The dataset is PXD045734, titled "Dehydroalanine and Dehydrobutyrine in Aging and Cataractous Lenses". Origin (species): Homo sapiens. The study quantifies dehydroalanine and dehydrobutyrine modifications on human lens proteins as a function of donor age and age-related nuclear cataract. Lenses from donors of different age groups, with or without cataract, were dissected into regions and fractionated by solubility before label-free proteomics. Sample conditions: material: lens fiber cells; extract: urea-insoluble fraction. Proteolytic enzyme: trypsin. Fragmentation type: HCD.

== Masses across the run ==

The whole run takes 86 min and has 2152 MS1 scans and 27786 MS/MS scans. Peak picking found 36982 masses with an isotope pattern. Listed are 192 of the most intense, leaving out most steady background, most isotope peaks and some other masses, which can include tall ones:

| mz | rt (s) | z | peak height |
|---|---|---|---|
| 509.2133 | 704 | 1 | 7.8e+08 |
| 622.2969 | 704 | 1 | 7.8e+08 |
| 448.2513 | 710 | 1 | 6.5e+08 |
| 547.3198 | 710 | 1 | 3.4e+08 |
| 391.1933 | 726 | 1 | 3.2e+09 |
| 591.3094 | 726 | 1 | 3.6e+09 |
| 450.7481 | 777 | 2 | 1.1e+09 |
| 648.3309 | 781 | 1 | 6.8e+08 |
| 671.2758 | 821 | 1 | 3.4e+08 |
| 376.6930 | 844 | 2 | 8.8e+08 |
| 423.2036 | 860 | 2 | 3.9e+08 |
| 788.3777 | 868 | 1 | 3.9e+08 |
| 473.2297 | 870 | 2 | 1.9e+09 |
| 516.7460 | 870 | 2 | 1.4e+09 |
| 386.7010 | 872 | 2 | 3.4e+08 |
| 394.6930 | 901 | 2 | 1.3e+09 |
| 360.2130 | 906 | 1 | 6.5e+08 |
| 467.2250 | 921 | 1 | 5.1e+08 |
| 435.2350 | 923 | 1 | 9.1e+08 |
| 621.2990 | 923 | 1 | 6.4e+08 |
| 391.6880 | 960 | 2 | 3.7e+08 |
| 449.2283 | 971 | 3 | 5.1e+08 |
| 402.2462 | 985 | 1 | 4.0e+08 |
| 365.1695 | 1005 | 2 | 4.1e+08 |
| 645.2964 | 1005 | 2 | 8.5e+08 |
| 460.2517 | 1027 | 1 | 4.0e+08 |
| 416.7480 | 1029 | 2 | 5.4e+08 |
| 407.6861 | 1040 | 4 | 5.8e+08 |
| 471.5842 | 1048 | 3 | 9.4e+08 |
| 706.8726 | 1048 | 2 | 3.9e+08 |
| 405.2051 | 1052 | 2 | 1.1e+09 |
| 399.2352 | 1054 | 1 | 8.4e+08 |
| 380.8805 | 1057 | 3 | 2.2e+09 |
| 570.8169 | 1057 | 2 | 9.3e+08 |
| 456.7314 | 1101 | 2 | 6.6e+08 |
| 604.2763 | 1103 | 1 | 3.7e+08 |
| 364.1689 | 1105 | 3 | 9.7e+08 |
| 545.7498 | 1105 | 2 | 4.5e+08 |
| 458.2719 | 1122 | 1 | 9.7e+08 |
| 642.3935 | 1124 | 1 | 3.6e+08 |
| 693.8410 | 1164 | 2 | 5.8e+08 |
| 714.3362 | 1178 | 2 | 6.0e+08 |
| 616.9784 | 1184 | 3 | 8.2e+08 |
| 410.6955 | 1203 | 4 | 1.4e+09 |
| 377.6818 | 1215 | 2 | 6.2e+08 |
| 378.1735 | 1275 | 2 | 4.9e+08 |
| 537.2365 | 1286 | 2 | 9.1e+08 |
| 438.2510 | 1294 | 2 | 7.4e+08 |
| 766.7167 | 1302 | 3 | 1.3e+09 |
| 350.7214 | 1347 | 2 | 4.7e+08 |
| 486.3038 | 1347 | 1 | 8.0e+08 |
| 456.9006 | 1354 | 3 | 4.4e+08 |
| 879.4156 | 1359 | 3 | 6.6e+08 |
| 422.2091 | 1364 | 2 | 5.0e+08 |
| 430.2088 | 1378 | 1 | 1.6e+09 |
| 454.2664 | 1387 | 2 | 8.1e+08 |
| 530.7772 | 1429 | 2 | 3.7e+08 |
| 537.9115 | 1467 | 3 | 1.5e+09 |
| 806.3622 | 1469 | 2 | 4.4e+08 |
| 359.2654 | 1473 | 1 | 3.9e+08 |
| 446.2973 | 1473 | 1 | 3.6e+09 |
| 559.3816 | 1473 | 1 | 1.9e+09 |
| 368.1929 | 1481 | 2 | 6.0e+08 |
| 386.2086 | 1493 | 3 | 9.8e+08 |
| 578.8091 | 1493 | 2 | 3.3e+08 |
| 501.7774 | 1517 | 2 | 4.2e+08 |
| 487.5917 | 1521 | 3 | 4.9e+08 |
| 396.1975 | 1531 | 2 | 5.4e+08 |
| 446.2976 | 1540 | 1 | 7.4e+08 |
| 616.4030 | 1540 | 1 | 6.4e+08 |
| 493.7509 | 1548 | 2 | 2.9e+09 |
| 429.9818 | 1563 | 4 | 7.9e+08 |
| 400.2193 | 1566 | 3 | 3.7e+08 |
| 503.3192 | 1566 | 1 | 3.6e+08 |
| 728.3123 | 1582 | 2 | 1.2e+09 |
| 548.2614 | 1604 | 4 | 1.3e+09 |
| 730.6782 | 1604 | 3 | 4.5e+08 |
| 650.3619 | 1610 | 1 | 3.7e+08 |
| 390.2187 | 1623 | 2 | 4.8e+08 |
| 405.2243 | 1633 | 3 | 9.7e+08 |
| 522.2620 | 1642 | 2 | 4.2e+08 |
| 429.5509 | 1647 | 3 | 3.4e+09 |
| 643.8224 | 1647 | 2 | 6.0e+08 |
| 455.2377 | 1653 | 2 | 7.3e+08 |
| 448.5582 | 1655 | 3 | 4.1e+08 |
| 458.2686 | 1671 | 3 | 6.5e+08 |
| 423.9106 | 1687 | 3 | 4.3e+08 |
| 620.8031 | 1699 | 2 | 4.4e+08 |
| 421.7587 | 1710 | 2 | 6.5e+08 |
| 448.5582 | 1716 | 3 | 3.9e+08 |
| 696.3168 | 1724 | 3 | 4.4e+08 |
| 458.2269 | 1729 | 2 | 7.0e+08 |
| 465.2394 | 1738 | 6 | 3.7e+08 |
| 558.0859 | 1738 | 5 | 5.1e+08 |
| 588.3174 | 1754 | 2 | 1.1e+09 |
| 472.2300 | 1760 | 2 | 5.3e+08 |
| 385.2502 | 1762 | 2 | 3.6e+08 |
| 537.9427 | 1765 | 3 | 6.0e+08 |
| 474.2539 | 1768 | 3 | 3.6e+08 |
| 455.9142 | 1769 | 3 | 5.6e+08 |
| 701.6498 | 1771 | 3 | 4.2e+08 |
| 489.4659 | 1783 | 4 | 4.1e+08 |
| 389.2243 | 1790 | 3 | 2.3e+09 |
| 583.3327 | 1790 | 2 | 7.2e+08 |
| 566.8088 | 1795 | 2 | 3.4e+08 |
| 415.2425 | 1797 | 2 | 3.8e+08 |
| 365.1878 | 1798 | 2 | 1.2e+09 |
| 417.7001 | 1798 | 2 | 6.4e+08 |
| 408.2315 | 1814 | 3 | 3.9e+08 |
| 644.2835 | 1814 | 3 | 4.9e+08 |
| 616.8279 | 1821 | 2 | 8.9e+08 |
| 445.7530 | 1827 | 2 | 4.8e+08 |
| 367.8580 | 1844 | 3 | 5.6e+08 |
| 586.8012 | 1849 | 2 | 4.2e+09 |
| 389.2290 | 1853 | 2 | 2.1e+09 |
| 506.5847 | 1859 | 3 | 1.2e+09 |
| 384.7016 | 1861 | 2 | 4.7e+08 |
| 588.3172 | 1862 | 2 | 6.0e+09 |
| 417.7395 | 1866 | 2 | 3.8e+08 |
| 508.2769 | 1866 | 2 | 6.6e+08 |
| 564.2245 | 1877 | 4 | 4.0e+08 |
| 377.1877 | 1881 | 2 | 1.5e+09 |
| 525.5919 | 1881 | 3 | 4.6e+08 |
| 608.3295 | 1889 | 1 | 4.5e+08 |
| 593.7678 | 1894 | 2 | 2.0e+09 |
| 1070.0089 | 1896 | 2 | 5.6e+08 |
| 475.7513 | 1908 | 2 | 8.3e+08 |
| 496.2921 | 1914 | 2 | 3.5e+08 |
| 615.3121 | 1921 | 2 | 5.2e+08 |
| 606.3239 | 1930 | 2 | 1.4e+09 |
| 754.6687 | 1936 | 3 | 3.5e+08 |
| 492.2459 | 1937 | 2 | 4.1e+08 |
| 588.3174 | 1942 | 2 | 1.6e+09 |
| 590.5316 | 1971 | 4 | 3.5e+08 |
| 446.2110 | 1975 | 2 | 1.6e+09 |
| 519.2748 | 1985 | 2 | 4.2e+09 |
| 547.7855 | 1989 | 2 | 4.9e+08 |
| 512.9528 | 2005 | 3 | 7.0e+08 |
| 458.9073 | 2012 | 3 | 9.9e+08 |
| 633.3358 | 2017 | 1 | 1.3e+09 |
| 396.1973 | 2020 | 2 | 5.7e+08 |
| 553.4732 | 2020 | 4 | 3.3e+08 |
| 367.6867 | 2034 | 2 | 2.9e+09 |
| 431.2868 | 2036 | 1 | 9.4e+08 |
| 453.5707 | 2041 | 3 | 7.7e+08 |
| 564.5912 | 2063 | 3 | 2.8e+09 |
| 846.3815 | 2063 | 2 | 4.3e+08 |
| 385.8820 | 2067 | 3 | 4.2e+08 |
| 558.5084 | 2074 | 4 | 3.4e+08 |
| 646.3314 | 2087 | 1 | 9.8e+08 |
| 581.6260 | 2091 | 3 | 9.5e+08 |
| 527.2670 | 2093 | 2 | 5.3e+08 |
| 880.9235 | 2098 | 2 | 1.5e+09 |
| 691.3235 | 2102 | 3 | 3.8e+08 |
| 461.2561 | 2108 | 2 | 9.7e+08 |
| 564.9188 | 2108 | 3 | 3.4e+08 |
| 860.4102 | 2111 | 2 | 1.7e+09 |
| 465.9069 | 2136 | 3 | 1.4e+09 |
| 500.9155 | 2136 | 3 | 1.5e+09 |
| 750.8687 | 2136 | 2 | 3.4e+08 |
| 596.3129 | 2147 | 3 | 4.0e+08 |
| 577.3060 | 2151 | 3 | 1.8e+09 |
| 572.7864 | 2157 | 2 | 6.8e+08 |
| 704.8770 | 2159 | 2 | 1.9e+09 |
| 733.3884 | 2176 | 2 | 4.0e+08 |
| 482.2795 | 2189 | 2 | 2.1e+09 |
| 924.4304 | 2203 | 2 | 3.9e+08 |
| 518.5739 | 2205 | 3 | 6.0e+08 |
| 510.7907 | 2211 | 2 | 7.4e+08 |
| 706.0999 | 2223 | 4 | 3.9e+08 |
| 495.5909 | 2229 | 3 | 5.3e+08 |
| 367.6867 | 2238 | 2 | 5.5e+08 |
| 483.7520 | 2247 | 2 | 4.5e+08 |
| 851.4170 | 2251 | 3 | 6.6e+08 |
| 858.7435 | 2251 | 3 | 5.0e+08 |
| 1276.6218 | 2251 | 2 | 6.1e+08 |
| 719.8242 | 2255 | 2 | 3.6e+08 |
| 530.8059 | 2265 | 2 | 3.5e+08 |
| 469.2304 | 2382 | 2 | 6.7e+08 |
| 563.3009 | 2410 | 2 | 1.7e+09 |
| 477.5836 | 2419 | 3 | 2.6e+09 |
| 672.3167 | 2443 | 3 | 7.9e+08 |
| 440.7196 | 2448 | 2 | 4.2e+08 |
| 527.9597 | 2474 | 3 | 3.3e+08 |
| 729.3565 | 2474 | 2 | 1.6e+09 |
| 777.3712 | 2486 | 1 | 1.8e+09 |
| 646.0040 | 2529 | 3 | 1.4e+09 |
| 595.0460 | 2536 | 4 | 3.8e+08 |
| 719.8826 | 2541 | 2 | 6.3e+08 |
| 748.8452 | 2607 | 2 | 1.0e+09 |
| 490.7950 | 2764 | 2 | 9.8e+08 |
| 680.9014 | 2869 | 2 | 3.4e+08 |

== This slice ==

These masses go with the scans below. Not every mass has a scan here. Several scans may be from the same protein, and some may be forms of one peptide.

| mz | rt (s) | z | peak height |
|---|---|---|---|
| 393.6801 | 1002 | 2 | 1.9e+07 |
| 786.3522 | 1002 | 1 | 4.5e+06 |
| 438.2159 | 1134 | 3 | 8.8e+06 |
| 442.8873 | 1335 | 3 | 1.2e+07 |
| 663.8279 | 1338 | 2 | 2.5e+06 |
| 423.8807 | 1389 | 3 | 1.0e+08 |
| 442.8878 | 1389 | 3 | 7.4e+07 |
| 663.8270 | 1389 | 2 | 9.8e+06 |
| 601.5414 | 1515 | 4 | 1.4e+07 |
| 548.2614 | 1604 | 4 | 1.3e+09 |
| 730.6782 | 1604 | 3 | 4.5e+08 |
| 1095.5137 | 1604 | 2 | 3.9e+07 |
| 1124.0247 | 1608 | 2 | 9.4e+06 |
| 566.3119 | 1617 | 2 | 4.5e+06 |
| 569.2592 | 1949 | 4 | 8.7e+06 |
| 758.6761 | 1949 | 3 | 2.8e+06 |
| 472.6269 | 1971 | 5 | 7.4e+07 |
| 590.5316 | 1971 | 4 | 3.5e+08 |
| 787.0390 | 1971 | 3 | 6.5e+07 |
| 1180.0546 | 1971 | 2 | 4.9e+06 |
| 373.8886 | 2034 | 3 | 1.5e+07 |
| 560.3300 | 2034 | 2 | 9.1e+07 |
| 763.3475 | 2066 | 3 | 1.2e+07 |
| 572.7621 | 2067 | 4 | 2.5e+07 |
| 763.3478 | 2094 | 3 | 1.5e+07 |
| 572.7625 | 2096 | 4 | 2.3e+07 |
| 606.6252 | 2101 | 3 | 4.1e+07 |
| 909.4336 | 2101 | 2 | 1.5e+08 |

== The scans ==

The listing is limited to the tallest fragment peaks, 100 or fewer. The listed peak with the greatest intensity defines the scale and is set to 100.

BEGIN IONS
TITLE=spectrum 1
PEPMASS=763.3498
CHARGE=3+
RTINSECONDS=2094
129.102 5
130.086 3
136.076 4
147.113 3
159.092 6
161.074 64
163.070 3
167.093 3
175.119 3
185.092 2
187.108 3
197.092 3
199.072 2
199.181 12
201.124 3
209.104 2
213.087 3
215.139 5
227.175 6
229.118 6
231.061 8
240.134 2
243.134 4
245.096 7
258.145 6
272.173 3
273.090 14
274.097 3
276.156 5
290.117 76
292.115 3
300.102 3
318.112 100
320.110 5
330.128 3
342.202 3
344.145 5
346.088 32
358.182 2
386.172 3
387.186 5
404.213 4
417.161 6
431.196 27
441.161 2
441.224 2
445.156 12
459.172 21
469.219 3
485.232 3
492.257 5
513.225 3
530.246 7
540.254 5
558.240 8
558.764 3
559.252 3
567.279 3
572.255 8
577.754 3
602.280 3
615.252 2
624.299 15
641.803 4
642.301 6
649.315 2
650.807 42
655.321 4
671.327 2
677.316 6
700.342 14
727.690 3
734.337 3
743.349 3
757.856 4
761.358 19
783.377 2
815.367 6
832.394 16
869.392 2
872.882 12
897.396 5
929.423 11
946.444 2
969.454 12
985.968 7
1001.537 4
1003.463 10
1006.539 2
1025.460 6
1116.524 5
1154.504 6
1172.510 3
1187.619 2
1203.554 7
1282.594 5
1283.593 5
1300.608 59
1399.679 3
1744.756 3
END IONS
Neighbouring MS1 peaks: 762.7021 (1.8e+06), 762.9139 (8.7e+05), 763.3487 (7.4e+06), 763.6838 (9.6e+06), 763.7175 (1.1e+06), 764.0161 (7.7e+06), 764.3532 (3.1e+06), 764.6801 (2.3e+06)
What it could be: {"[Carbamidomethyl]-MEIIDDDVPSFHAHGYQEK": "tentative", "ME[Carbamidomethyl]IIDDDVPSFHAHGYQEK": "speculative"}
The site of the modification is ambiguous.
Protein: Beta-crystallin B2 (CRYBB2, P43320), if the peptide is right
Fragment ions (first sequence): y1-H2O (129.102) | y1-NH3 (130.086) | Y immonium (136.076) | y1 (147.113) | a1 (161.074) | int PS (185.092) | int II-CO (199.181) | int ID-CO (201.124) | int HA (209.104) | int EI-CO (215.139) | int II (227.175) | int ID (229.118) | int DD (231.061) | int EI (243.134) | y2-H2O (258.145) | y2 (276.156) | a2 (290.117) | b2-H2O (300.102) | b2 (318.112) | int DDV (330.128) | int IID (342.202) | int IDD (344.145) | int DDD (346.088) | y3-NH3 (387.186) | y3 (404.213) | b3 (431.196) | int DDDV (445.156) | int IDDD (459.172) | int PSFH (469.219) | y8(2+) (485.232) | int PSFHA (540.254) | y9(2+) (558.764) | y4 (567.279) | y10(2+) (602.280) | y5 (624.299) | y11-H2O(2+) (641.803) | y11-H2O(2+) iso1 (642.301) | y11(2+) (650.807) | int PSFHAH (677.316) | y12(2+) (700.342) | y6-H2O (743.349) | y13(2+) (757.856) | y6 (761.358) | y14(2+) (815.367) | y7 (832.394) | y15(2+) (872.882) | y16(2+) (929.423) | y8 (969.454) | y17(2+) (985.968) | y9 (1116.524) | b10-H2O (1154.504) | b10 (1172.510) | y10 (1203.554) | y11-H2O (1282.594) | y11-H2O iso1 (1283.593) | y11 (1300.608) | y12 (1399.679) | y15 (1744.756)

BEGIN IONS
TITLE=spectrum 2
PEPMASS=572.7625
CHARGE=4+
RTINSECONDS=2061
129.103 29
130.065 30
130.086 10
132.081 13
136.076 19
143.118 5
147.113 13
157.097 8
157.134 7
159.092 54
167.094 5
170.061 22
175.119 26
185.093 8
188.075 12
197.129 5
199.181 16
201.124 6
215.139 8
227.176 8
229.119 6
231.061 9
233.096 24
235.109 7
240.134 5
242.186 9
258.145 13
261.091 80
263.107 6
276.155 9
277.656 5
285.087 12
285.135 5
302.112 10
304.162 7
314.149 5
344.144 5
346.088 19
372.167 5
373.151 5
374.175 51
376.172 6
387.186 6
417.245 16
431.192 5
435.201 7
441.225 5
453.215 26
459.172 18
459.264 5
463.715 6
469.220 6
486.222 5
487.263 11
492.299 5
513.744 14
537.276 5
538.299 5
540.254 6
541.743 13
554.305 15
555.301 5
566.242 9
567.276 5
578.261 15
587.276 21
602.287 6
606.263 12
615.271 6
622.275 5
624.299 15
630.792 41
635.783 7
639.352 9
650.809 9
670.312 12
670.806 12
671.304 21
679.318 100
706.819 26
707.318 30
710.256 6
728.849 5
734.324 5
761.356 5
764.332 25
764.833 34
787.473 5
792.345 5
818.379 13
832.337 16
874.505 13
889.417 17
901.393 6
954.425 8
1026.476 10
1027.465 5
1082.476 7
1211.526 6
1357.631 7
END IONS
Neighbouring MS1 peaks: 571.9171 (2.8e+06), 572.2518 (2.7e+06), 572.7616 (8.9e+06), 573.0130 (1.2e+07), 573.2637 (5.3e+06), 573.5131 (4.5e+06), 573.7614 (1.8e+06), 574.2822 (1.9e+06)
What it could be: {"MEIIDDDVPSFHAH[Carbamidomethyl]GYQEK": "fair"}
Protein: Beta-crystallin B2 (CRYBB2, P43320), if the peptide is right
Fragment ions: y1-H2O (129.103) | y1-NH3 (130.086) | Y immonium (136.076) | y1 (147.113) | int PS-CO (157.097) | int PS (185.093) | int VP (197.129) | int II-CO (199.181) | int ID-CO (201.124) | int II (227.176) | int ID (229.119) | int DD (231.061) | a2 (233.096) | int SF (235.109) | y2-H2O (258.145) | b2 (261.091) | y2 (276.155) | int FH (285.135) | int IDD (344.144) | int DDD (346.088) | int SFH (372.167) | b3 (374.175) | y3-NH3 (387.186) | y11(3+) (453.215) | int IDDD (459.172) | a4 (459.264) | int PSFH (469.220) | b4 (487.263) | y8(2+) (513.744) | int PSFHA (540.254) | y4 (567.276) | y9(2+) (587.276) | b5 (602.287) | y10-NH3(2+) (622.275) | y5 (624.299) | y10(2+) (630.792) | y11-H2O(2+) (670.312) | y11-NH3(2+) (670.806) | y11(2+) (679.318) | y12(2+) (728.849) | y6 (818.379) | b7 (832.337) | y7 (889.417) | y15(2+) (901.393) | y8 (1026.476) | y11 (1357.631)

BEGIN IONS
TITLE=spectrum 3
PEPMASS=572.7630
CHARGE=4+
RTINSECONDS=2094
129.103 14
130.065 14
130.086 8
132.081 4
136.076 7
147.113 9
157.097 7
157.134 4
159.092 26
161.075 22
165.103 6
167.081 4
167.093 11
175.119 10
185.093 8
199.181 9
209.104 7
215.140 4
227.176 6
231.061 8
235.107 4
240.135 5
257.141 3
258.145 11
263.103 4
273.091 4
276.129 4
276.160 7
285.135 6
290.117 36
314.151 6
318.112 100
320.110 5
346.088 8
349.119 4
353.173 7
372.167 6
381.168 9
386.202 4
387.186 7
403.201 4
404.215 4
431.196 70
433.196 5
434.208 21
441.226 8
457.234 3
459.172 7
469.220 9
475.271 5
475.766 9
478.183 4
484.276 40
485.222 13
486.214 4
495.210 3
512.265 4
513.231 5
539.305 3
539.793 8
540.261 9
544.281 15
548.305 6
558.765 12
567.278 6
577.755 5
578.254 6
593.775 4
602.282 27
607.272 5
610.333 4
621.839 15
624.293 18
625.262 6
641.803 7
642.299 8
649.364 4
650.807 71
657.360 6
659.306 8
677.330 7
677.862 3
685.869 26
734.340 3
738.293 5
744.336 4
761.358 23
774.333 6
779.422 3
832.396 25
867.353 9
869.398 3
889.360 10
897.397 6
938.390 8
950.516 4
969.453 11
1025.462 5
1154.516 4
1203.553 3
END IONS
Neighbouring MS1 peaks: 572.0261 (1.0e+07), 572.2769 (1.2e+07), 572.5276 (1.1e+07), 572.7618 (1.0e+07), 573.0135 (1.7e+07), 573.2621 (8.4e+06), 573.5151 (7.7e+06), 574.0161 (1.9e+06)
What it could be: {"[Carbamidomethyl]-MEIIDDDVPSFHAHGYQEK": "fair"}
Protein: Beta-crystallin B2 (CRYBB2, P43320), if the peptide is right
Fragment ions: y1-H2O (129.103) | y1-NH3 (130.086) | Y immonium (136.076) | y1 (147.113) | int PS-CO (157.097) | a1 (161.075) | int PS-H2O (167.081) | int PS (185.093) | int II-CO (199.181) | int HA (209.104) | int II (227.176) | int DD (231.061) | int SF (235.107) | int FH-CO (257.141) | y2-H2O (258.145) | int FH (285.135) | a2 (290.117) | b2 (318.112) | int DDD (346.088) | int SFH (372.167) | y3-H2O (386.202) | y3-NH3 (387.186) | a3 (403.201) | y3 (404.215) | b3 (431.196) | y11(3+) (434.208) | int IDDD (459.172) | int PSFH (469.220) | int HGYQ (486.214) | int PSFHA (540.261) | b4 (544.281) | y9(2+) (558.765) | y4 (567.278) | y10(2+) (602.282) | y5-NH3 (607.272) | y5 (624.293) | y11-H2O(2+) (641.803) | y11-NH3(2+) (642.299) | y11(2+) (650.807) | b5 (659.306) | y6-NH3 (744.336) | y6 (761.358) | b6 (774.333) | y7 (832.396) | b7 (889.360) | y8 (969.453) | b10-H2O (1154.516) | y10 (1203.553)

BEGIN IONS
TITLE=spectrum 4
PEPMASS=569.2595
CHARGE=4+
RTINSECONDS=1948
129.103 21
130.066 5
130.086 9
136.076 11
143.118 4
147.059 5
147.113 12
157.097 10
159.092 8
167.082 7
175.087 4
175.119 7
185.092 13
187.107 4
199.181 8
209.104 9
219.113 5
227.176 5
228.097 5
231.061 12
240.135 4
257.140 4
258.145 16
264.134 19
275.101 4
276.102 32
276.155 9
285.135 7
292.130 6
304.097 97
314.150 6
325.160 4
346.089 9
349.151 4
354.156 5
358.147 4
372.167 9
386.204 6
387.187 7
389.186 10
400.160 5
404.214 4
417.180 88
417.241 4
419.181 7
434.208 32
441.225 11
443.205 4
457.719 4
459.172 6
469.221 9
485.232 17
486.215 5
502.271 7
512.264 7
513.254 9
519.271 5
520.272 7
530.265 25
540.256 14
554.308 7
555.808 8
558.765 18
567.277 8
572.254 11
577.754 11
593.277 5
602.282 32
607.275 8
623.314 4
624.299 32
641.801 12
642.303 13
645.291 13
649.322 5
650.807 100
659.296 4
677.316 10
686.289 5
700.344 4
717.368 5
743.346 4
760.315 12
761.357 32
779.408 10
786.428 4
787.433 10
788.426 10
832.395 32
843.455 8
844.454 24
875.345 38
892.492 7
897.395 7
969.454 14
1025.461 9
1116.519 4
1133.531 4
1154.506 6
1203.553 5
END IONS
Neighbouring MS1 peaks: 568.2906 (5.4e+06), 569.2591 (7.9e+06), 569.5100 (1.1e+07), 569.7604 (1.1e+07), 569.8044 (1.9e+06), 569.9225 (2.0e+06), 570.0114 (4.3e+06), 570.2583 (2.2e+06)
What it could be: {"[Carbamyl]-MEIIDDDVPSFHAHGYQEK": "good"}
Protein: Beta-crystallin B2 (CRYBB2, P43320)
Fragment ions: y1-H2O (129.103) | y1-NH3 (130.086) | Y immonium (136.076) | a1 (147.059) | y1 (147.113) | int PS-CO (157.097) | int PS-H2O (167.082) | int PS (185.092) | int II-CO (199.181) | int HA (209.104) | int II (227.176) | int DD (231.061) | int FH-CO (257.140) | y2-H2O (258.145) | int YQ-CO (264.134) | a2 (276.102) | y2 (276.155) | int FH (285.135) | int YQ (292.130) | b2 (304.097) | int DDD (346.089) | int GYQ (349.151) | int SFH-H2O (354.156) | int SFH (372.167) | y3-H2O (386.204) | y3-NH3 (387.187) | a3 (389.186) | y3 (404.214) | b3 (417.180) | y11(3+) (434.208) | int SFHA (443.205) | int IDDD (459.172) | int PSFH (469.221) | y8(2+) (485.232) | a4 (502.271) | b4 (530.265) | int PSFHA (540.256) | y9(2+) (558.765) | y4 (567.277) | y10-H2O(2+) (593.277) | y10(2+) (602.282) | y5-NH3 (607.275) | y5 (624.299) | y11-H2O(2+) (641.801) | y11-H2O(2+) iso1 (642.303) | b5 (645.291) | y11(2+) (650.807) | int PSFHAH (677.316) | y12(2+) (700.344) | y6-H2O (743.346) | b6 (760.315) | y6 (761.357) | y7 (832.395) | b7 (875.345) | y8 (969.454) | y9 (1116.519) | y10 (1203.553)

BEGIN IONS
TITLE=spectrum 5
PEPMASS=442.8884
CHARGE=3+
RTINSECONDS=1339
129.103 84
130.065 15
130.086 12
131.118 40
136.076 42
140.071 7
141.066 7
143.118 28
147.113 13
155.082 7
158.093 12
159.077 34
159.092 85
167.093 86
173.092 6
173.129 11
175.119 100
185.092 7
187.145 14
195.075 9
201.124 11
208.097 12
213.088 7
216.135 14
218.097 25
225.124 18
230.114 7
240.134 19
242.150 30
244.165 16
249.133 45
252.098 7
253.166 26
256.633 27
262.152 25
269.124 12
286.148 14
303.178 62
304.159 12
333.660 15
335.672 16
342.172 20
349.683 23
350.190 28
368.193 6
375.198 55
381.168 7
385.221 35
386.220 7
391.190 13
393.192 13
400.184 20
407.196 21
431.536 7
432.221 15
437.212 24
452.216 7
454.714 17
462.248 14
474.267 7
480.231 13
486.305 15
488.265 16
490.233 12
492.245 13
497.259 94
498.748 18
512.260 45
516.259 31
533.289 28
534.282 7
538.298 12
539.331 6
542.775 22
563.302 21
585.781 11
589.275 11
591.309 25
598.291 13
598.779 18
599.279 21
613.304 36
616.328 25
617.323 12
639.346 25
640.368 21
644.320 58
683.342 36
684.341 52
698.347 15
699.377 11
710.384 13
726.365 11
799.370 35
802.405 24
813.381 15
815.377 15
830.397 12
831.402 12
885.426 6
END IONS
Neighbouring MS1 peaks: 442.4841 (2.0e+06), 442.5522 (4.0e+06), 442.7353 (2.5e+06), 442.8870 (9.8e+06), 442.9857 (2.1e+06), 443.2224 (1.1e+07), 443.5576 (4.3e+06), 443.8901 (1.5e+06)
What it could be: {"IRDMQWH[Carbamidomethyl]QR": "good"}
Protein: Beta-crystallin B2 (CRYBB2, P43320)
Fragment ions: y1-NH3 (158.093) | W immonium (159.092) | y1 (175.119) | y3(2+) (249.133) | b2-NH3 (253.166) | y2-NH3 (286.148) | y2 (303.178) | y4-NH3(2+) (333.660) | y4(2+) (342.172) | b3-NH3 (368.193) | b3 (385.221) | precursor-NH3(3+) (437.212) | y3-NH3 (480.231) | a4 (488.265) | y3 (497.259) | b4 (516.259) | y8-NH3(2+) (598.779) | y8-NH3(2+) iso1 (599.279) | a5 (616.328) | b5 (644.320) | y4 (683.342) | a6 (802.405) | b6 (830.397) | b6 iso1 (831.402)

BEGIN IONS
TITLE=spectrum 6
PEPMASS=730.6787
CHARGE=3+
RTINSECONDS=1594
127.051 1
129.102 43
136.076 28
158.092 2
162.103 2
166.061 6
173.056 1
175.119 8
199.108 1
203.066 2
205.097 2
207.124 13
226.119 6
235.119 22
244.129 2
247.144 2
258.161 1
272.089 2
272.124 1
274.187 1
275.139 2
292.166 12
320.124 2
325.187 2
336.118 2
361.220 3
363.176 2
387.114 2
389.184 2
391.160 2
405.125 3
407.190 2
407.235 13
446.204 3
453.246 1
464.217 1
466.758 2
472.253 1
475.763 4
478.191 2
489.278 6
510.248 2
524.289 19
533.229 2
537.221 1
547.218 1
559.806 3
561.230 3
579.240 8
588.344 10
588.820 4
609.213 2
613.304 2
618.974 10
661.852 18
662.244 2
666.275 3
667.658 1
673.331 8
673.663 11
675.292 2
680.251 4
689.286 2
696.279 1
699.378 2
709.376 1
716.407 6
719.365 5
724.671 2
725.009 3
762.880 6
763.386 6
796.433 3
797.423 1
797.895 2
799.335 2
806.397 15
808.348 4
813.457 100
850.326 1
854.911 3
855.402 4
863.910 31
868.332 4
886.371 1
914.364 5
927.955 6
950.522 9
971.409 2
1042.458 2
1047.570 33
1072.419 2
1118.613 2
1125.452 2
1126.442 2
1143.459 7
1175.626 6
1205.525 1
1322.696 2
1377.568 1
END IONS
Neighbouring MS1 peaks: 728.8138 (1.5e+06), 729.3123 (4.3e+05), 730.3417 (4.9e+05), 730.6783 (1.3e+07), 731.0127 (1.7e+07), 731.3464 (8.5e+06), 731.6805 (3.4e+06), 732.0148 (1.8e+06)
What it could be: {"GDYKDSSDFGAPHPQVQSVR": "firm"}
Protein: Beta-crystallin B2 (CRYBB2, P43320)
Fragment ions: Y immonium (136.076) | y1-NH3 (158.092) | b2 (173.056) | y1 (175.119) | int DS (203.066) | int FG (205.097) | int PH-CO (207.124) | int PQ (226.119) | int PH (235.119) | int KD (244.129) | y2 (274.187) | int YK (292.166) | int DFG (320.124) | int PQV (325.187) | b3 (336.118) | y3 (361.220) | int HPQ (363.176) | int DFGA (391.160) | int DSSD (405.125) | int DYK (407.190) | y7(2+) (407.235) | b4-H2O (446.204) | int PQVQ (453.246) | b4 (464.217) | y8-H2O(2+) (466.758) | y4-NH3 (472.253) | y8(2+) (475.763) | y4 (489.278) | y9(2+) (524.289) | y10(2+) (559.806) | b5-H2O (561.230) | b5 (579.240) | y5 (588.344) | y17(3+) (618.974) | y12(2+) (661.852) | b6 (666.275) | y18(3+) (673.331) | y18(3+) iso1 (673.663) | b13(2+) (689.286) | y6-NH3 (699.378) | y6 (716.407) | y13(2+) (719.365) | precursor-H2O(3+) (724.671) | precursor-NH3(3+) (725.009) | y14(2+) (762.880) | y14(2+) iso1 (763.386) | y7-NH3 (796.433) | y15(2+) (806.397) | y7 (813.457) | b8-H2O (850.326) | y16-H2O(2+) (854.911) | y16-NH3(2+) (855.402) | y16(2+) (863.910) | b8 (868.332) | y17(2+) (927.955) | y8 (950.522) | y9 (1047.570) | b10 (1072.419) | y10 (1118.613) | b11-H2O (1125.452) | b11-NH3 (1126.442) | b11 (1143.459) | y11 (1175.626) | y12 (1322.696) | b13 (1377.568)

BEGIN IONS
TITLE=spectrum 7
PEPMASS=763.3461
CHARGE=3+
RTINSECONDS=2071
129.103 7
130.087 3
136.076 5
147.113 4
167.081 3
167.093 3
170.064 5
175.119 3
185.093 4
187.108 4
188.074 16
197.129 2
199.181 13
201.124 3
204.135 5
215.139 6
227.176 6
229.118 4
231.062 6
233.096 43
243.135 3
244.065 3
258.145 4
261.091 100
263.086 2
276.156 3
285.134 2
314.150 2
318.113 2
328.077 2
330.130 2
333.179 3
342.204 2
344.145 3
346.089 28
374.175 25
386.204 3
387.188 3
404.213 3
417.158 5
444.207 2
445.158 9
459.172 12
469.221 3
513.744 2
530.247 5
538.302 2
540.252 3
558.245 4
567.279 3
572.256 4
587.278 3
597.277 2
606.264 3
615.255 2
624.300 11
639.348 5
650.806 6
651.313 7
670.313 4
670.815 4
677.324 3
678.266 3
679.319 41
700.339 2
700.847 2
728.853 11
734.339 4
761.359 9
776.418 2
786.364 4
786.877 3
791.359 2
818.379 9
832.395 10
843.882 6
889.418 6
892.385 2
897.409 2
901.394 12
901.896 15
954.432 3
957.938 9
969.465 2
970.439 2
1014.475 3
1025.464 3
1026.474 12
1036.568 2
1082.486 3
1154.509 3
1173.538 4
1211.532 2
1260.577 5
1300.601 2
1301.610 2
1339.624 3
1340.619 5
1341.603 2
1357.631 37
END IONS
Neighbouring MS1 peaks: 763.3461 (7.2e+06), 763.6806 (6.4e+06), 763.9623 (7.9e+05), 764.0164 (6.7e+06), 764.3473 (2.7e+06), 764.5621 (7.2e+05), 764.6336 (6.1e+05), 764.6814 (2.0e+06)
What it could be: {"MEIIDDDVPSFH[Carbamidomethyl]AHGYQEK": "tentative", "MEIIDDDVPSFHAH[Carbamidomethyl]GYQEK": "speculative"}
The site of the modification is ambiguous.
Protein: Beta-crystallin B2 (CRYBB2, P43320), if the peptide is right
Fragment ions (first sequence): y1-H2O (129.103) | y1-NH3 (130.087) | Y immonium (136.076) | y1 (147.113) | int PS-H2O (167.081) | int PS (185.093) | int VP (197.129) | int II-CO (199.181) | int ID-CO (201.124) | int EI-CO (215.139) | int II (227.176) | int ID (229.118) | int DD (231.062) | a2 (233.096) | int EI (243.135) | y2-H2O (258.145) | b2 (261.091) | y2 (276.156) | int DDV (330.130) | int IID (342.204) | int IDD (344.145) | int DDD (346.089) | b3 (374.175) | y3-H2O (386.204) | y3-NH3 (387.188) | y3 (404.213) | int DDDV (445.158) | int IDDD (459.172) | y8(2+) (513.744) | y4 (567.279) | y9(2+) (587.278) | int PSFH[Carbamidomethyl]A (597.277) | y5 (624.300) | y11-H2O(2+) (670.313) | y11-H2O(2+) iso1 (670.815) | y11(2+) (679.319) | y12(2+) (728.853) | int PSFH[Carbamidomethyl]AH (734.339) | y6 (761.359) | y13(2+) (786.364) | y7 (832.395) | y14(2+) (843.882) | y15-H2O(2+) (892.385) | y15(2+) (901.394) | y15(2+) iso1 (901.896) | y16(2+) (957.938) | y17(2+) (1014.475) | y8 (1026.474) | y9 (1173.538) | y10 (1260.577) | y11-H2O (1339.624) | y11-H2O iso1 (1340.619) | y11 (1357.631)

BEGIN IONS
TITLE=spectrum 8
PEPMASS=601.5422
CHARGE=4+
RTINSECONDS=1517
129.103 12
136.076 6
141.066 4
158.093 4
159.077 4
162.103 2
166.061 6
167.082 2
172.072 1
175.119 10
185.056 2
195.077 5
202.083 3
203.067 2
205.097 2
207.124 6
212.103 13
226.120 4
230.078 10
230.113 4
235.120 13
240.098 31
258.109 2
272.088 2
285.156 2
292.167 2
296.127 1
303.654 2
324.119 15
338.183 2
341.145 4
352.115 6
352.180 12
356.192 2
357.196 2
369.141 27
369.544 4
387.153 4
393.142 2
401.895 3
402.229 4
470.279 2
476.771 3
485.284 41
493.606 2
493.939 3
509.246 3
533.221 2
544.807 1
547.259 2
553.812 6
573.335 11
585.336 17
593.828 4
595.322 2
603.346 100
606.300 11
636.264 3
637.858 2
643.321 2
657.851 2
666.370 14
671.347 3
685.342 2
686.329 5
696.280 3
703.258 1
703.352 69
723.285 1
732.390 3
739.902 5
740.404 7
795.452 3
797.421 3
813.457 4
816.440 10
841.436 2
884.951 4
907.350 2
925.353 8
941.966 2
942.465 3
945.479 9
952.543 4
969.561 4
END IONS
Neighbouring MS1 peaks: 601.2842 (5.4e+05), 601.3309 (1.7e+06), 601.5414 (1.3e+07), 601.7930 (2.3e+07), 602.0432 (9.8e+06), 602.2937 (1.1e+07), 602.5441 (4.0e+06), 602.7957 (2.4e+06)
What it could be: {"[Carbamidomethyl]-GDYKDSSDFGAPHPQVQSVRR": "tentative", "GD[Carbamidomethyl]YKDSSDFGAPHPQVQSVRR": "speculative"}
The site of the modification is ambiguous.
Protein: Beta-crystallin B2 (CRYBB2, P43320), if the peptide is right
Fragment ions (first sequence): Y immonium (136.076) | y1-NH3 (158.093) | y1 (175.119) | a2 (202.083) | int GAP (226.120) | b2 (230.078) | int QVQ (356.192) | y9(3+) (369.544) | b3 (393.142) | y10(3+) (401.895) | y10(3+) iso1 (402.229) | y8-NH3(2+) (476.771) | y8(2+) (485.284) | y13(3+) (493.606) | y13(3+) iso1 (493.939) | y9-H2O(2+) (544.807) | y9(2+) (553.812) | y10-NH3(2+) (593.828) | b5 (636.264) | y11(2+) (637.858) | y12-NH3(2+) (657.851) | y12(2+) (666.370) | y13(2+) (739.902) | y13(2+) iso1 (740.404) | y14(2+) (797.421) | b8-H2O (907.350) | b8 (925.353) | y17(2+) (941.966) | y17(2+) iso1 (942.465) | y8-NH3 (952.543) | y8 (969.561)

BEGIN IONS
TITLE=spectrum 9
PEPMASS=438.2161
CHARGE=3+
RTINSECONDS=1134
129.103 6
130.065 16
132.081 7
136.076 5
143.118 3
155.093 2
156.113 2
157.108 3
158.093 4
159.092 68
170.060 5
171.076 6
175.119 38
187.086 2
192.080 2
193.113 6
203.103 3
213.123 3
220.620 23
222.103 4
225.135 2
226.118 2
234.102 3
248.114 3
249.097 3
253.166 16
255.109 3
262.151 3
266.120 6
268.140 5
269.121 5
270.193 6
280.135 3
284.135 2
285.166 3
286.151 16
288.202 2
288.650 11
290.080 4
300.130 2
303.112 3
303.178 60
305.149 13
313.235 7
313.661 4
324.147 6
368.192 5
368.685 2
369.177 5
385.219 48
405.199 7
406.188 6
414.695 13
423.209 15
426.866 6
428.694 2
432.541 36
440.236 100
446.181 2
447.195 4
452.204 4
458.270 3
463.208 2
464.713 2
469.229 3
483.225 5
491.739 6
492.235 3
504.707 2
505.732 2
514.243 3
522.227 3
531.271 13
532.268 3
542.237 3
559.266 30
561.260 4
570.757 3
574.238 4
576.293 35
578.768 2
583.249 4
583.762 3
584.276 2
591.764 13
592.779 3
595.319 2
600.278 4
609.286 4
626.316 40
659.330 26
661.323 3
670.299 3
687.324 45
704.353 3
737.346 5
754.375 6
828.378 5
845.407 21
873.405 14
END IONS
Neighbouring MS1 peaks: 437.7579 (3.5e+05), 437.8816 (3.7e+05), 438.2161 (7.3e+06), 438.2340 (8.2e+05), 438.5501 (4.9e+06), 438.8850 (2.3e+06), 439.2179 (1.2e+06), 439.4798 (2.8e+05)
What it could be: unidentified

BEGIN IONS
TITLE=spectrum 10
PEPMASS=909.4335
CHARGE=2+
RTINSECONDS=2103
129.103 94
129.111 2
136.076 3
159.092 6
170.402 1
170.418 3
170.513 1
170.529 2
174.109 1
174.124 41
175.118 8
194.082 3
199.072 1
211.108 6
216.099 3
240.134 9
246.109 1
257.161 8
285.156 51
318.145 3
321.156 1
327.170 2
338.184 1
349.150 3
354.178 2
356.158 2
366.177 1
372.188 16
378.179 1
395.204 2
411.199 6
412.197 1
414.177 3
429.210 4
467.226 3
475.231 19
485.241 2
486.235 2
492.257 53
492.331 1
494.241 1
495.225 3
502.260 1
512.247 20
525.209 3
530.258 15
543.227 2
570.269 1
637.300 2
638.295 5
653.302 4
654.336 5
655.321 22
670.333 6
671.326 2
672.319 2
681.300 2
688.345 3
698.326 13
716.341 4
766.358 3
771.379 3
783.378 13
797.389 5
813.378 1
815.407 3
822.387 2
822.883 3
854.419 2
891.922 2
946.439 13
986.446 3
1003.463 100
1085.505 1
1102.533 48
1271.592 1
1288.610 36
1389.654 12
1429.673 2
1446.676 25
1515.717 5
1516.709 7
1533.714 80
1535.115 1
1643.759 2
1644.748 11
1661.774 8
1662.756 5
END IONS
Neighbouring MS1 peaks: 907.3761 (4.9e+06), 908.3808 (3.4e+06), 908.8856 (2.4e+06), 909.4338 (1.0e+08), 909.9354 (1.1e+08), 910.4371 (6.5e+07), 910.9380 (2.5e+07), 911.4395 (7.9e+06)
What it could be: {"[Carbamidomethyl]-VQSGTWVGYQYPGYR": "good"}
Protein: Beta-crystallin B2 (CRYBB2, P43320)
Fragment ions: a1 (129.103) | Y immonium (136.076) | W immonium (159.092) | y1 (175.118) | int QS (216.099) | int SGT (246.109) | a2 (257.161) | b2 (285.156) | int YPG (318.145) | y2-NH3 (321.156) | y2 (338.184) | int GYQ (349.150) | b3-H2O (354.178) | b3 (372.188) | y3-NH3 (378.179) | y3 (395.204) | b4-H2O (411.199) | b4 (429.210) | y4-NH3 (475.231) | y4 (492.257) | a5 (502.260) | b5-H2O (512.247) | b5 (530.258) | y5-NH3 (638.295) | y5 (655.321) | a6 (688.345) | b6-H2O (698.326) | b6 (716.341) | y6-NH3 (766.358) | y6 (783.378) | b7-H2O (797.389) | b7 (815.407) | y14-H2O(2+) (822.387) | y14-NH3(2+) (822.883) | b8-H2O (854.419) | y7 (946.439) | y8-NH3 (986.446) | y8 (1003.463) | y9-NH3 (1085.505) | y9 (1102.533) | y10-NH3 (1271.592) | y10 (1288.610) | y11 (1389.654) | y12 (1446.676) | y13 (1533.714) | b14 (1643.759) | y14-NH3 (1644.748) | y14 (1661.774)

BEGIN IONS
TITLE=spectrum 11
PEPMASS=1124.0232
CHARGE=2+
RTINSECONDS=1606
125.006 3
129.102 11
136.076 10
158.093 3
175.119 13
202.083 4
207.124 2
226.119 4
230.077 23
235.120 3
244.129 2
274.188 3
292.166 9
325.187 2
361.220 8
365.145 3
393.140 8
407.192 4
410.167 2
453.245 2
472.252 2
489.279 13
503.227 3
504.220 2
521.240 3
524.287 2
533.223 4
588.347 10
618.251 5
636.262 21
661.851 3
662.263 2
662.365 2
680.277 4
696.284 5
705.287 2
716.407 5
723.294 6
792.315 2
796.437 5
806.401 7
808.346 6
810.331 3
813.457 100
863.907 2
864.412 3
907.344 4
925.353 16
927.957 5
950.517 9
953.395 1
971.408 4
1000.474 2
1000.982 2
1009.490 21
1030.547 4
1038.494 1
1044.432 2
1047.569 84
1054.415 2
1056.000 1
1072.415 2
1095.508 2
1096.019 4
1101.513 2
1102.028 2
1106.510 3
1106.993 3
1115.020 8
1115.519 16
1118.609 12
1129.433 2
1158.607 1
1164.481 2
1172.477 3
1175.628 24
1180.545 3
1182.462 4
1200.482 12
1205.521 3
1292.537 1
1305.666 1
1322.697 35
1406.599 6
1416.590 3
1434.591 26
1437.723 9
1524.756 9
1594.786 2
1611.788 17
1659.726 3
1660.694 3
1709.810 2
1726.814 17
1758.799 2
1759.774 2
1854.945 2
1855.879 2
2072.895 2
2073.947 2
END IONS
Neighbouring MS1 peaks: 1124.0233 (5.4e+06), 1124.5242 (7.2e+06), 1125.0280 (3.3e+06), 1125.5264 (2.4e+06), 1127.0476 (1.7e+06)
Compared with scan 6, the neutral mass is about 57.02 Da heavier. Shared peaks include that scan's y9, y10, y11, y12, y12(2+), y15(2+), y16(2+) and y17(2+). Moved by the same mass: that scan's b2 to 230.077, b3 to 393.140, b4 to 521.240, b5 to 636.262, b6 to 723.294.
What it could be: {"[Carbamidomethyl]-GDYKDSSDFGAPHPQVQSVR": "fair"}
Protein: Beta-crystallin B2 (CRYBB2, P43320), if the peptide is right
Fragment ions: Y immonium (136.076) | y1-NH3 (158.093) | y1 (175.119) | a2 (202.083) | int PH-CO (207.124) | int PQ (226.119) | b2 (230.077) | int PH (235.120) | int KD (244.129) | y2 (274.188) | int YK (292.166) | int PQV (325.187) | y3 (361.220) | a3 (365.145) | b3 (393.140) | int DYK (407.192) | int PQVQ (453.245) | y4-NH3 (472.252) | y4 (489.279) | b4-H2O (503.227) | b4 (521.240) | y5 (588.347) | b5-H2O (618.251) | b5 (636.262) | y12(2+) (661.851) | b6-H2O (705.287) | y6 (716.407) | b6 (723.294) | b7-H2O (792.315) | y7-NH3 (796.437) | y15(2+) (806.401) | b7 (810.331) | y7 (813.457) | y16(2+) (863.907) | y16(2+) iso1 (864.412) | b8-H2O (907.344) | b8 (925.353) | y17(2+) (927.957) | y8 (950.517) | y18-NH3(2+) (1000.982) | y18(2+) (1009.490) | y9-NH3 (1030.547) | a9 (1044.432) | y9 (1047.569) | b9-H2O (1054.415) | b9 (1072.415) | precursor-H2O(2+) (1115.020) | precursor-NH3(2+) (1115.519) | y10 (1118.609) | b10 (1129.433) | y11-NH3 (1158.607) | y11 (1175.628) | b11-H2O (1182.462) | b11 (1200.482) | y12-NH3 (1305.666) | y12 (1322.697) | a13 (1406.599) | b13-H2O (1416.590) | b13 (1434.591) | y13 (1437.723) | y14 (1524.756) | y15 (1611.788) | y16 (1726.814)

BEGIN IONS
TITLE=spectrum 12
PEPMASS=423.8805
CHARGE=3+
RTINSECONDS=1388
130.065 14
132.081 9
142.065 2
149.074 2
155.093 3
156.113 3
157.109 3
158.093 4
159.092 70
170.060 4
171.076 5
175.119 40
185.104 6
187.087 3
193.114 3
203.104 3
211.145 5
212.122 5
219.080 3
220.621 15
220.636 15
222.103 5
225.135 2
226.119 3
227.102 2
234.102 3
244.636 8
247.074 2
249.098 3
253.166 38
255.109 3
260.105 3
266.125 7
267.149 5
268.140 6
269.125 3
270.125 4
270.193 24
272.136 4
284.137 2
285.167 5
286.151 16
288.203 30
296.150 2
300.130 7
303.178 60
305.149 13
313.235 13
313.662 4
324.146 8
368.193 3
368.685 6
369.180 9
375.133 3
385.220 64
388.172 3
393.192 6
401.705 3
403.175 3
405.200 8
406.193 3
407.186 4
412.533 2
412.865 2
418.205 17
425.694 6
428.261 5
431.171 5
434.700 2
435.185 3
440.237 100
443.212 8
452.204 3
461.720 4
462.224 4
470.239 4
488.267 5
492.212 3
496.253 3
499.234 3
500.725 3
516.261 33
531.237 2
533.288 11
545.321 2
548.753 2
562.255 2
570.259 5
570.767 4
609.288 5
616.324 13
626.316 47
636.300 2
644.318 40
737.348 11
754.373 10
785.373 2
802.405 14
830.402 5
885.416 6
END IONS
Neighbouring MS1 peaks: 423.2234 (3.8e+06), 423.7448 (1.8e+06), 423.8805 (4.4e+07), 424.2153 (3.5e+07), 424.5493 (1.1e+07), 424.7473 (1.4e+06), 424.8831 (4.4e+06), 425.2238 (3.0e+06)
Relative to scan 5, this peptide measures about 57.02 Da lighter. The peaks in common include that scan's b3, b4, b5, b6, y1 and y2. Moved by the same mass, divided by the ion's charge: scan 5's y3 to 440.237, y3(2+) to 220.621, y4 to 626.316, y4(2+) to 313.662.
What it could be: {"IRDMQWHQR": "firm"}
Protein: Beta-crystallin B2 (CRYBB2, P43320)
Fragment ions: y1-H2O (157.109) | y1-NH3 (158.093) | W immonium (159.092) | y1 (175.119) | b3(2+) (193.114) | int DM-CO (219.080) | y3(2+) (220.621) | int DM (247.074) | b2-NH3 (253.166) | int MQ (260.105) | int HQ (266.125) | b2 (270.193) | int RD (272.136) | y2-H2O (285.167) | y2-NH3 (286.151) | int WH-CO (296.150) | y2 (303.178) | y4-NH3(2+) (305.149) | y4(2+) (313.662) | int WH (324.146) | b3-NH3 (368.193) | y5-NH3(2+) (369.180) | int DMQ (375.133) | b3 (385.220) | int RDM (403.175) | b6-NH3(2+) (407.186) | precursor-NH3(3+) (418.205) | y6-NH3(2+) (434.700) | y3 (440.237) | y6(2+) (443.212) | int QWH (452.204) | a4 (488.267) | y7-NH3(2+) (492.212) | b4-NH3 (499.234) | y7(2+) (500.725) | b4 (516.261) | int RDMQ (531.237) | y8-NH3(2+) (570.259) | y4-NH3 (609.288) | a5 (616.324) | y4 (626.316) | b5 (644.318) | y5-NH3 (737.348) | y5 (754.373) | a6 (802.405) | b6 (830.402) | y6 (885.416)

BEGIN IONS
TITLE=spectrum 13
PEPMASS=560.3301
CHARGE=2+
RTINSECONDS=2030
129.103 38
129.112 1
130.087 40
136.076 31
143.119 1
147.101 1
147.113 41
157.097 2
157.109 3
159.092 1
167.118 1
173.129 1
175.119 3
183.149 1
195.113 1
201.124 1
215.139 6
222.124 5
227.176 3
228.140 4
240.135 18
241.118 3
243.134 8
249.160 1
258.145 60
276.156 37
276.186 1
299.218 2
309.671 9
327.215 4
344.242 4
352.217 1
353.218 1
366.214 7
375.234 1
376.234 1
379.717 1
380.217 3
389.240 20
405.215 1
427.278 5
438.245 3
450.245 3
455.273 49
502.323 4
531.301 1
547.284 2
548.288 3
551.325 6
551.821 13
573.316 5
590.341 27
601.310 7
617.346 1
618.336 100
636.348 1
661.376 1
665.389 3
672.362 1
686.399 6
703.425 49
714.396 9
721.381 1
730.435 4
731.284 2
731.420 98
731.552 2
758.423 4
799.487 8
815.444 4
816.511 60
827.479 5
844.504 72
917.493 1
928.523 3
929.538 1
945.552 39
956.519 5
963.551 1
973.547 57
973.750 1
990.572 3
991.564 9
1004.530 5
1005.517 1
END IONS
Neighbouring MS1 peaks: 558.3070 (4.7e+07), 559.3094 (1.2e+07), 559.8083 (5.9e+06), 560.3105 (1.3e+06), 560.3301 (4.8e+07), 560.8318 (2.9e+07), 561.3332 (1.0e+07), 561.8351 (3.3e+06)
What it could be: {"RGLQYLLEK": "firm"}
Protein: Beta-crystallin B2 (CRYBB2, P43320)
Fragment ions: y1-H2O (129.103) | a1 (129.112) | y1-NH3 (130.087) | Y immonium (136.076) | y1 (147.113) | int LE-CO (215.139) | int LL (227.176) | b4(2+) (228.140) | int LE (243.134) | y2-H2O (258.145) | y2 (276.156) | a3 (299.218) | b5(2+) (309.671) | b3 (327.215) | b6(2+) (366.214) | y3 (389.240) | int LQY (405.215) | a4 (427.278) | b4-NH3 (438.245) | b4 (455.273) | y4 (502.323) | precursor-H2O(2+) (551.325) | precursor-NH3(2+) (551.821) | a5 (590.341) | b5-NH3 (601.310) | b5 (618.336) | y5 (665.389) | a6 (703.425) | b6-NH3 (714.396) | b6 (731.420) | a7 (816.511) | b7-NH3 (827.479) | b7 (844.504) | a8 (945.552) | b8-NH3 (956.519) | y8 (963.551) | b8 (973.547)

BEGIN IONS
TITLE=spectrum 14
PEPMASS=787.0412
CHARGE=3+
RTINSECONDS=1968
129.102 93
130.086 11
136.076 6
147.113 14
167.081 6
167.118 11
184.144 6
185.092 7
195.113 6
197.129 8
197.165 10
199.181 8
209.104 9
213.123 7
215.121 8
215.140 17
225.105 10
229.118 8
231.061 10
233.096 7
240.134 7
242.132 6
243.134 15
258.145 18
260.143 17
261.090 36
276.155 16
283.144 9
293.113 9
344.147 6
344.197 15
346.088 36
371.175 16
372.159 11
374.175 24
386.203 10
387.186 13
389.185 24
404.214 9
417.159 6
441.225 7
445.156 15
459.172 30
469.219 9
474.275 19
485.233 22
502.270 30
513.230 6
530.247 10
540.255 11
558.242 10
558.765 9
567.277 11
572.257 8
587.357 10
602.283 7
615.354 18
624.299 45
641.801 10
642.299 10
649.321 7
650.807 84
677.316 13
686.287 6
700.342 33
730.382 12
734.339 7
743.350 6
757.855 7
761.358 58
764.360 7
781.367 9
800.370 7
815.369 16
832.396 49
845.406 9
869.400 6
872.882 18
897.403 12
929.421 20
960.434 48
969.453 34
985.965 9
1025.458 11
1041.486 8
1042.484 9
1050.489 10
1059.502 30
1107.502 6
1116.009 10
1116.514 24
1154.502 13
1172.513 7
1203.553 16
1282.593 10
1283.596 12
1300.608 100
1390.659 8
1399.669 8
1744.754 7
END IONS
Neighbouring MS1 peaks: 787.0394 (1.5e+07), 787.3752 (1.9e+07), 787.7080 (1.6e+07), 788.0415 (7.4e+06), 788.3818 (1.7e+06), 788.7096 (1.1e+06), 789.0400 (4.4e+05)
Against scan 4, this peptide measures about 85.09 Da heavier. Recurring here: scan 4's y8, y8(2+), y9, y9(2+), y10, y10(2+), y11(2+) and y12(2+). Shifted by that mass: that scan's b2 to 389.185 (b3 here), b3 to 502.270 (b4 here), b4 to 615.354 (b5 here), b5 to 730.382 (b6 here), b6 to 845.406 (b7 here).
What it could be: {"KMEIIDDDVPSFHAHGYQEK": "firm"}
Protein: Beta-crystallin B2 (CRYBB2, P43320)
Fragment ions: y1-H2O (129.102) | y1-NH3 (130.086) | Y immonium (136.076) | y1 (147.113) | int PS-H2O (167.081) | int PS (185.092) | int VP (197.129) | int HA (209.104) | int EI-CO (215.140) | int ID (229.118) | int DD (231.061) | int ME-CO (233.096) | b2-H2O (242.132) | int EI (243.134) | y2-H2O (258.145) | b2 (260.143) | int ME (261.090) | y2 (276.155) | int IDD (344.147) | int DDD (346.088) | b3-H2O (371.175) | b3-NH3 (372.159) | int MEI (374.175) | y3-H2O (386.203) | y3-NH3 (387.186) | b3 (389.185) | y3 (404.214) | int DDDV (445.156) | int IDDD (459.172) | int PSFH (469.219) | a4 (474.275) | y8(2+) (485.233) | b4 (502.270) | int PSFHA (540.255) | y9(2+) (558.765) | y4 (567.277) | a5 (587.357) | y10(2+) (602.283) | b5 (615.354) | y5 (624.299) | y11-H2O(2+) (641.801) | y11-NH3(2+) (642.299) | y11(2+) (650.807) | int PSFHAH (677.316) | y12(2+) (700.342) | b6 (730.382) | y6-H2O (743.350) | y13(2+) (757.855) | y6 (761.358) | b13(2+) (764.360) | precursor-NH3(3+) (781.367) | y14(2+) (815.369) | y7 (832.396) | b7 (845.406) | y15(2+) (872.882) | y16(2+) (929.421) | b8 (960.434) | y8 (969.453) | y17(2+) (985.965) | b9-H2O (1041.486) | b18(2+) (1042.484) | y18(2+) (1050.489) | b9 (1059.502) | y19-NH3(2+) (1107.502) | y19(2+) (1116.009) | y9 (1116.514) | y10 (1203.553) | y11-H2O (1282.593) | y11-H2O iso1 (1283.596) | y11 (1300.608) | b12 (1390.659) | y12 (1399.669) | y15 (1744.754)

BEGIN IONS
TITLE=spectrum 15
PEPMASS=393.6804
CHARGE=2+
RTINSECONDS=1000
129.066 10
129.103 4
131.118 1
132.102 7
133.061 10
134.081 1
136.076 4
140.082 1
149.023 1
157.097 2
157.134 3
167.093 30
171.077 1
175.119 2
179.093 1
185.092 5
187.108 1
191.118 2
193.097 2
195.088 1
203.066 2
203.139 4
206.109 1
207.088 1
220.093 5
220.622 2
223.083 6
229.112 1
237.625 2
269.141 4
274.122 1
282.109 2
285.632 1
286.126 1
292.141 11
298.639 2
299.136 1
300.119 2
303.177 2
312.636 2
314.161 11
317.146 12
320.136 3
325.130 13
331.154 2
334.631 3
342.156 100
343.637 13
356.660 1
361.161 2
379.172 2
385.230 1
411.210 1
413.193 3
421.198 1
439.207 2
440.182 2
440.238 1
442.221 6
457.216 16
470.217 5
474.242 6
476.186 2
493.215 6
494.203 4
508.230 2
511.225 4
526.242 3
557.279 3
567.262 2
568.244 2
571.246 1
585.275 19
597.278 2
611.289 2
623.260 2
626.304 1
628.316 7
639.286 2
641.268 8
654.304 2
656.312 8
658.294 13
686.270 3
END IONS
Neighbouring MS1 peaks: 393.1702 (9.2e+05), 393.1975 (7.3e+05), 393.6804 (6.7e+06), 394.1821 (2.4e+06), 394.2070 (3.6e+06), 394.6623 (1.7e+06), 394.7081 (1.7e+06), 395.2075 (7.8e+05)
What it could be: {"GAFH[Carbamidomethyl]PSN": "good"}
Protein: Beta-crystallin B2 (CRYBB2, P43320)
Fragment ions: b2 (129.066) | y1 (133.061) | y2-NH3 (203.066) | y2 (220.093) | y3-H2O (299.136) | y3-NH3 (300.119) | y3 (317.146) | y6-NH3(2+) (356.660) | a4 (442.221) | b4 (470.217) | y4-H2O (493.215) | y4-NH3 (494.203) | y4 (511.225) | b5 (567.262) | a6 (626.304) | y5-NH3 (641.268) | b6 (654.304) | y5 (658.294)

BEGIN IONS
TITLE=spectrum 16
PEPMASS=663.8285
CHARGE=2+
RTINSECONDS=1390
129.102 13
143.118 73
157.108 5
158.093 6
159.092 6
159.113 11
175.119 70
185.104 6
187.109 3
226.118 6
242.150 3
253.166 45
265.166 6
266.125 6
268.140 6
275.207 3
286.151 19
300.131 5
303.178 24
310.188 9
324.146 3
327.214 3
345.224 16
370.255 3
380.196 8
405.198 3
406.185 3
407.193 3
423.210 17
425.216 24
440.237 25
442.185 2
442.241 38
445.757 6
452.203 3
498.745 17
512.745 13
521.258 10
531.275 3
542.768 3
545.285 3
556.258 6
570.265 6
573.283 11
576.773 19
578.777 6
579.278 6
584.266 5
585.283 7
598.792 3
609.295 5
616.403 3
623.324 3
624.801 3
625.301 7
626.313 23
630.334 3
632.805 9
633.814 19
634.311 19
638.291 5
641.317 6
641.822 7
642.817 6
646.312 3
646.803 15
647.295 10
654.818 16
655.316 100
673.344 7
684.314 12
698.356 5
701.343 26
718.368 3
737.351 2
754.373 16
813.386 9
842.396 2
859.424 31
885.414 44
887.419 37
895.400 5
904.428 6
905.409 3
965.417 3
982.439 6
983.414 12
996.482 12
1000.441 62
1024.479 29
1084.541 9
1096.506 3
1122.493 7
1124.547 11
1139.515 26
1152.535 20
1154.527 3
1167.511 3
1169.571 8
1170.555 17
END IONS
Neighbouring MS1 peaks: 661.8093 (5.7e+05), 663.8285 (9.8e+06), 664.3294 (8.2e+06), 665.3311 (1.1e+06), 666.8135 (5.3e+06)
Relative to scan 12, the neutral mass is about 57.02 Da heavier. Shared peaks include scan 12's y1, y2, y3, y4, y5 and y6. Moved by the same mass: that scan's b2 to 327.214, b3 to 442.241, b4 to 573.283, b5 to 701.343, b6 to 887.419.
What it could be: {"[Carbamidomethyl]-IRDMQWHQR": "good"}
Protein: Beta-crystallin B2 (CRYBB2, P43320)
Fragment ions: a1 (143.118) | y1-H2O (157.108) | y1-NH3 (158.093) | W immonium (159.092) | y1 (175.119) | int HQ (266.125) | y2-NH3 (286.151) | y2 (303.178) | b2-NH3 (310.188) | int WH (324.146) | b2 (327.214) | y3-NH3 (423.210) | b3-NH3 (425.216) | y3 (440.237) | b3 (442.241) | int QWH (452.203) | b7(2+) (512.745) | a4 (545.285) | b4-NH3 (556.258) | y8-NH3(2+) (570.265) | b4 (573.283) | b8(2+) (576.773) | y8(2+) (578.777) | y8(2+) iso1 (579.278) | y4-NH3 (609.295) | y4 (626.313) | precursor-H2O(2+) (654.818) | precursor-NH3(2+) (655.316) | a5 (673.344) | b5-NH3 (684.314) | b5 (701.343) | y5-NH3 (737.351) | y5 (754.373) | a6 (859.424) | y6 (885.414) | b6 (887.419) | y7-H2O (982.439) | y7-NH3 (983.414) | a7 (996.482) | y7 (1000.441) | b7 (1024.479) | a8 (1124.547) | y8-NH3 (1139.515) | b8 (1152.535)

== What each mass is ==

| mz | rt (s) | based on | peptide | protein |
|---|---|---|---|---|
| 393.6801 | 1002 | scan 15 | GAFH[Carbamidomethyl]PSN | CRYBB2 |
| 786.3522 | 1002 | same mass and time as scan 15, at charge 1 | GAFH[Carbamidomethyl]PSN | CRYBB2 |
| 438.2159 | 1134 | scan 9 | no label | - |
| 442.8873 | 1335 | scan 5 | IRDMQWH[Carbamidomethyl]QR | CRYBB2 |
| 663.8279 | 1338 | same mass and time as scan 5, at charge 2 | IRDMQWH[Carbamidomethyl]QR | CRYBB2 |
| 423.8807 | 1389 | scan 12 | IRDMQWHQR | CRYBB2 |
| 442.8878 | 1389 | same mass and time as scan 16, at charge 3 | [Carbamidomethyl]-IRDMQWHQR | CRYBB2 |
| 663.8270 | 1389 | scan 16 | [Carbamidomethyl]-IRDMQWHQR | CRYBB2 |
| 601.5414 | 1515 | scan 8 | [Carbamidomethyl]-GDYKDSSDFGAPHPQVQSVRR (uncertain) | CRYBB2, if the peptide is right |
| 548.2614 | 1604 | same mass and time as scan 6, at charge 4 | GDYKDSSDFGAPHPQVQSVR | CRYBB2 |
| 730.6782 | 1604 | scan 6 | GDYKDSSDFGAPHPQVQSVR | CRYBB2 |
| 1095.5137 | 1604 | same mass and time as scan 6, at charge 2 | GDYKDSSDFGAPHPQVQSVR | CRYBB2 |
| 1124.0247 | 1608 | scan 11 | [Carbamidomethyl]-GDYKDSSDFGAPHPQVQSVR (uncertain) | CRYBB2, if the peptide is right |
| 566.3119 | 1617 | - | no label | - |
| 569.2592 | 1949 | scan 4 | [Carbamyl]-MEIIDDDVPSFHAHGYQEK | CRYBB2 |
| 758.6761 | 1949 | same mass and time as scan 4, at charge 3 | [Carbamyl]-MEIIDDDVPSFHAHGYQEK | CRYBB2 |
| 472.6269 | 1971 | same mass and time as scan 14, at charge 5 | KMEIIDDDVPSFHAHGYQEK | CRYBB2 |
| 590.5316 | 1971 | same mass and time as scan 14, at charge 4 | KMEIIDDDVPSFHAHGYQEK | CRYBB2 |
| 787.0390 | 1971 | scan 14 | KMEIIDDDVPSFHAHGYQEK | CRYBB2 |
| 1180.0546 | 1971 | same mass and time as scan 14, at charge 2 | KMEIIDDDVPSFHAHGYQEK | CRYBB2 |
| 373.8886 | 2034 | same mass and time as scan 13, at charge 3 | RGLQYLLEK | CRYBB2 |
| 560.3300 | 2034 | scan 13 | RGLQYLLEK | CRYBB2 |
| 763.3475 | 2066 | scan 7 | MEIIDDDVPSFH[Carbamidomethyl]AHGYQEK (only a guess) | CRYBB2, if the peptide is right |
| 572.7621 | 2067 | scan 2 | MEIIDDDVPSFHAH[Carbamidomethyl]GYQEK (uncertain) | CRYBB2, if the peptide is right |
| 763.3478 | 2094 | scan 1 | [Carbamidomethyl]-MEIIDDDVPSFHAHGYQEK (uncertain) | CRYBB2, if the peptide is right |
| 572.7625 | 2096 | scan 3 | [Carbamidomethyl]-MEIIDDDVPSFHAHGYQEK (uncertain) | CRYBB2, if the peptide is right |
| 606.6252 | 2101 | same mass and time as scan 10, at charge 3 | [Carbamidomethyl]-VQSGTWVGYQYPGYR | CRYBB2 |
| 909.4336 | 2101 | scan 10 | [Carbamidomethyl]-VQSGTWVGYQYPGYR | CRYBB2 |

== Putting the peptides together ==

- Scans 4, 5, 6, 10, 12, 13, 14, 15 and 16: 7 peptides of Beta-crystallin B2 (CRYBB2, P43320). These scans cover residues 121-140, 146-188 and 190-205 of its 205 residues. Scans 1, 2, 3, 7, 8 and 11 may belong here too.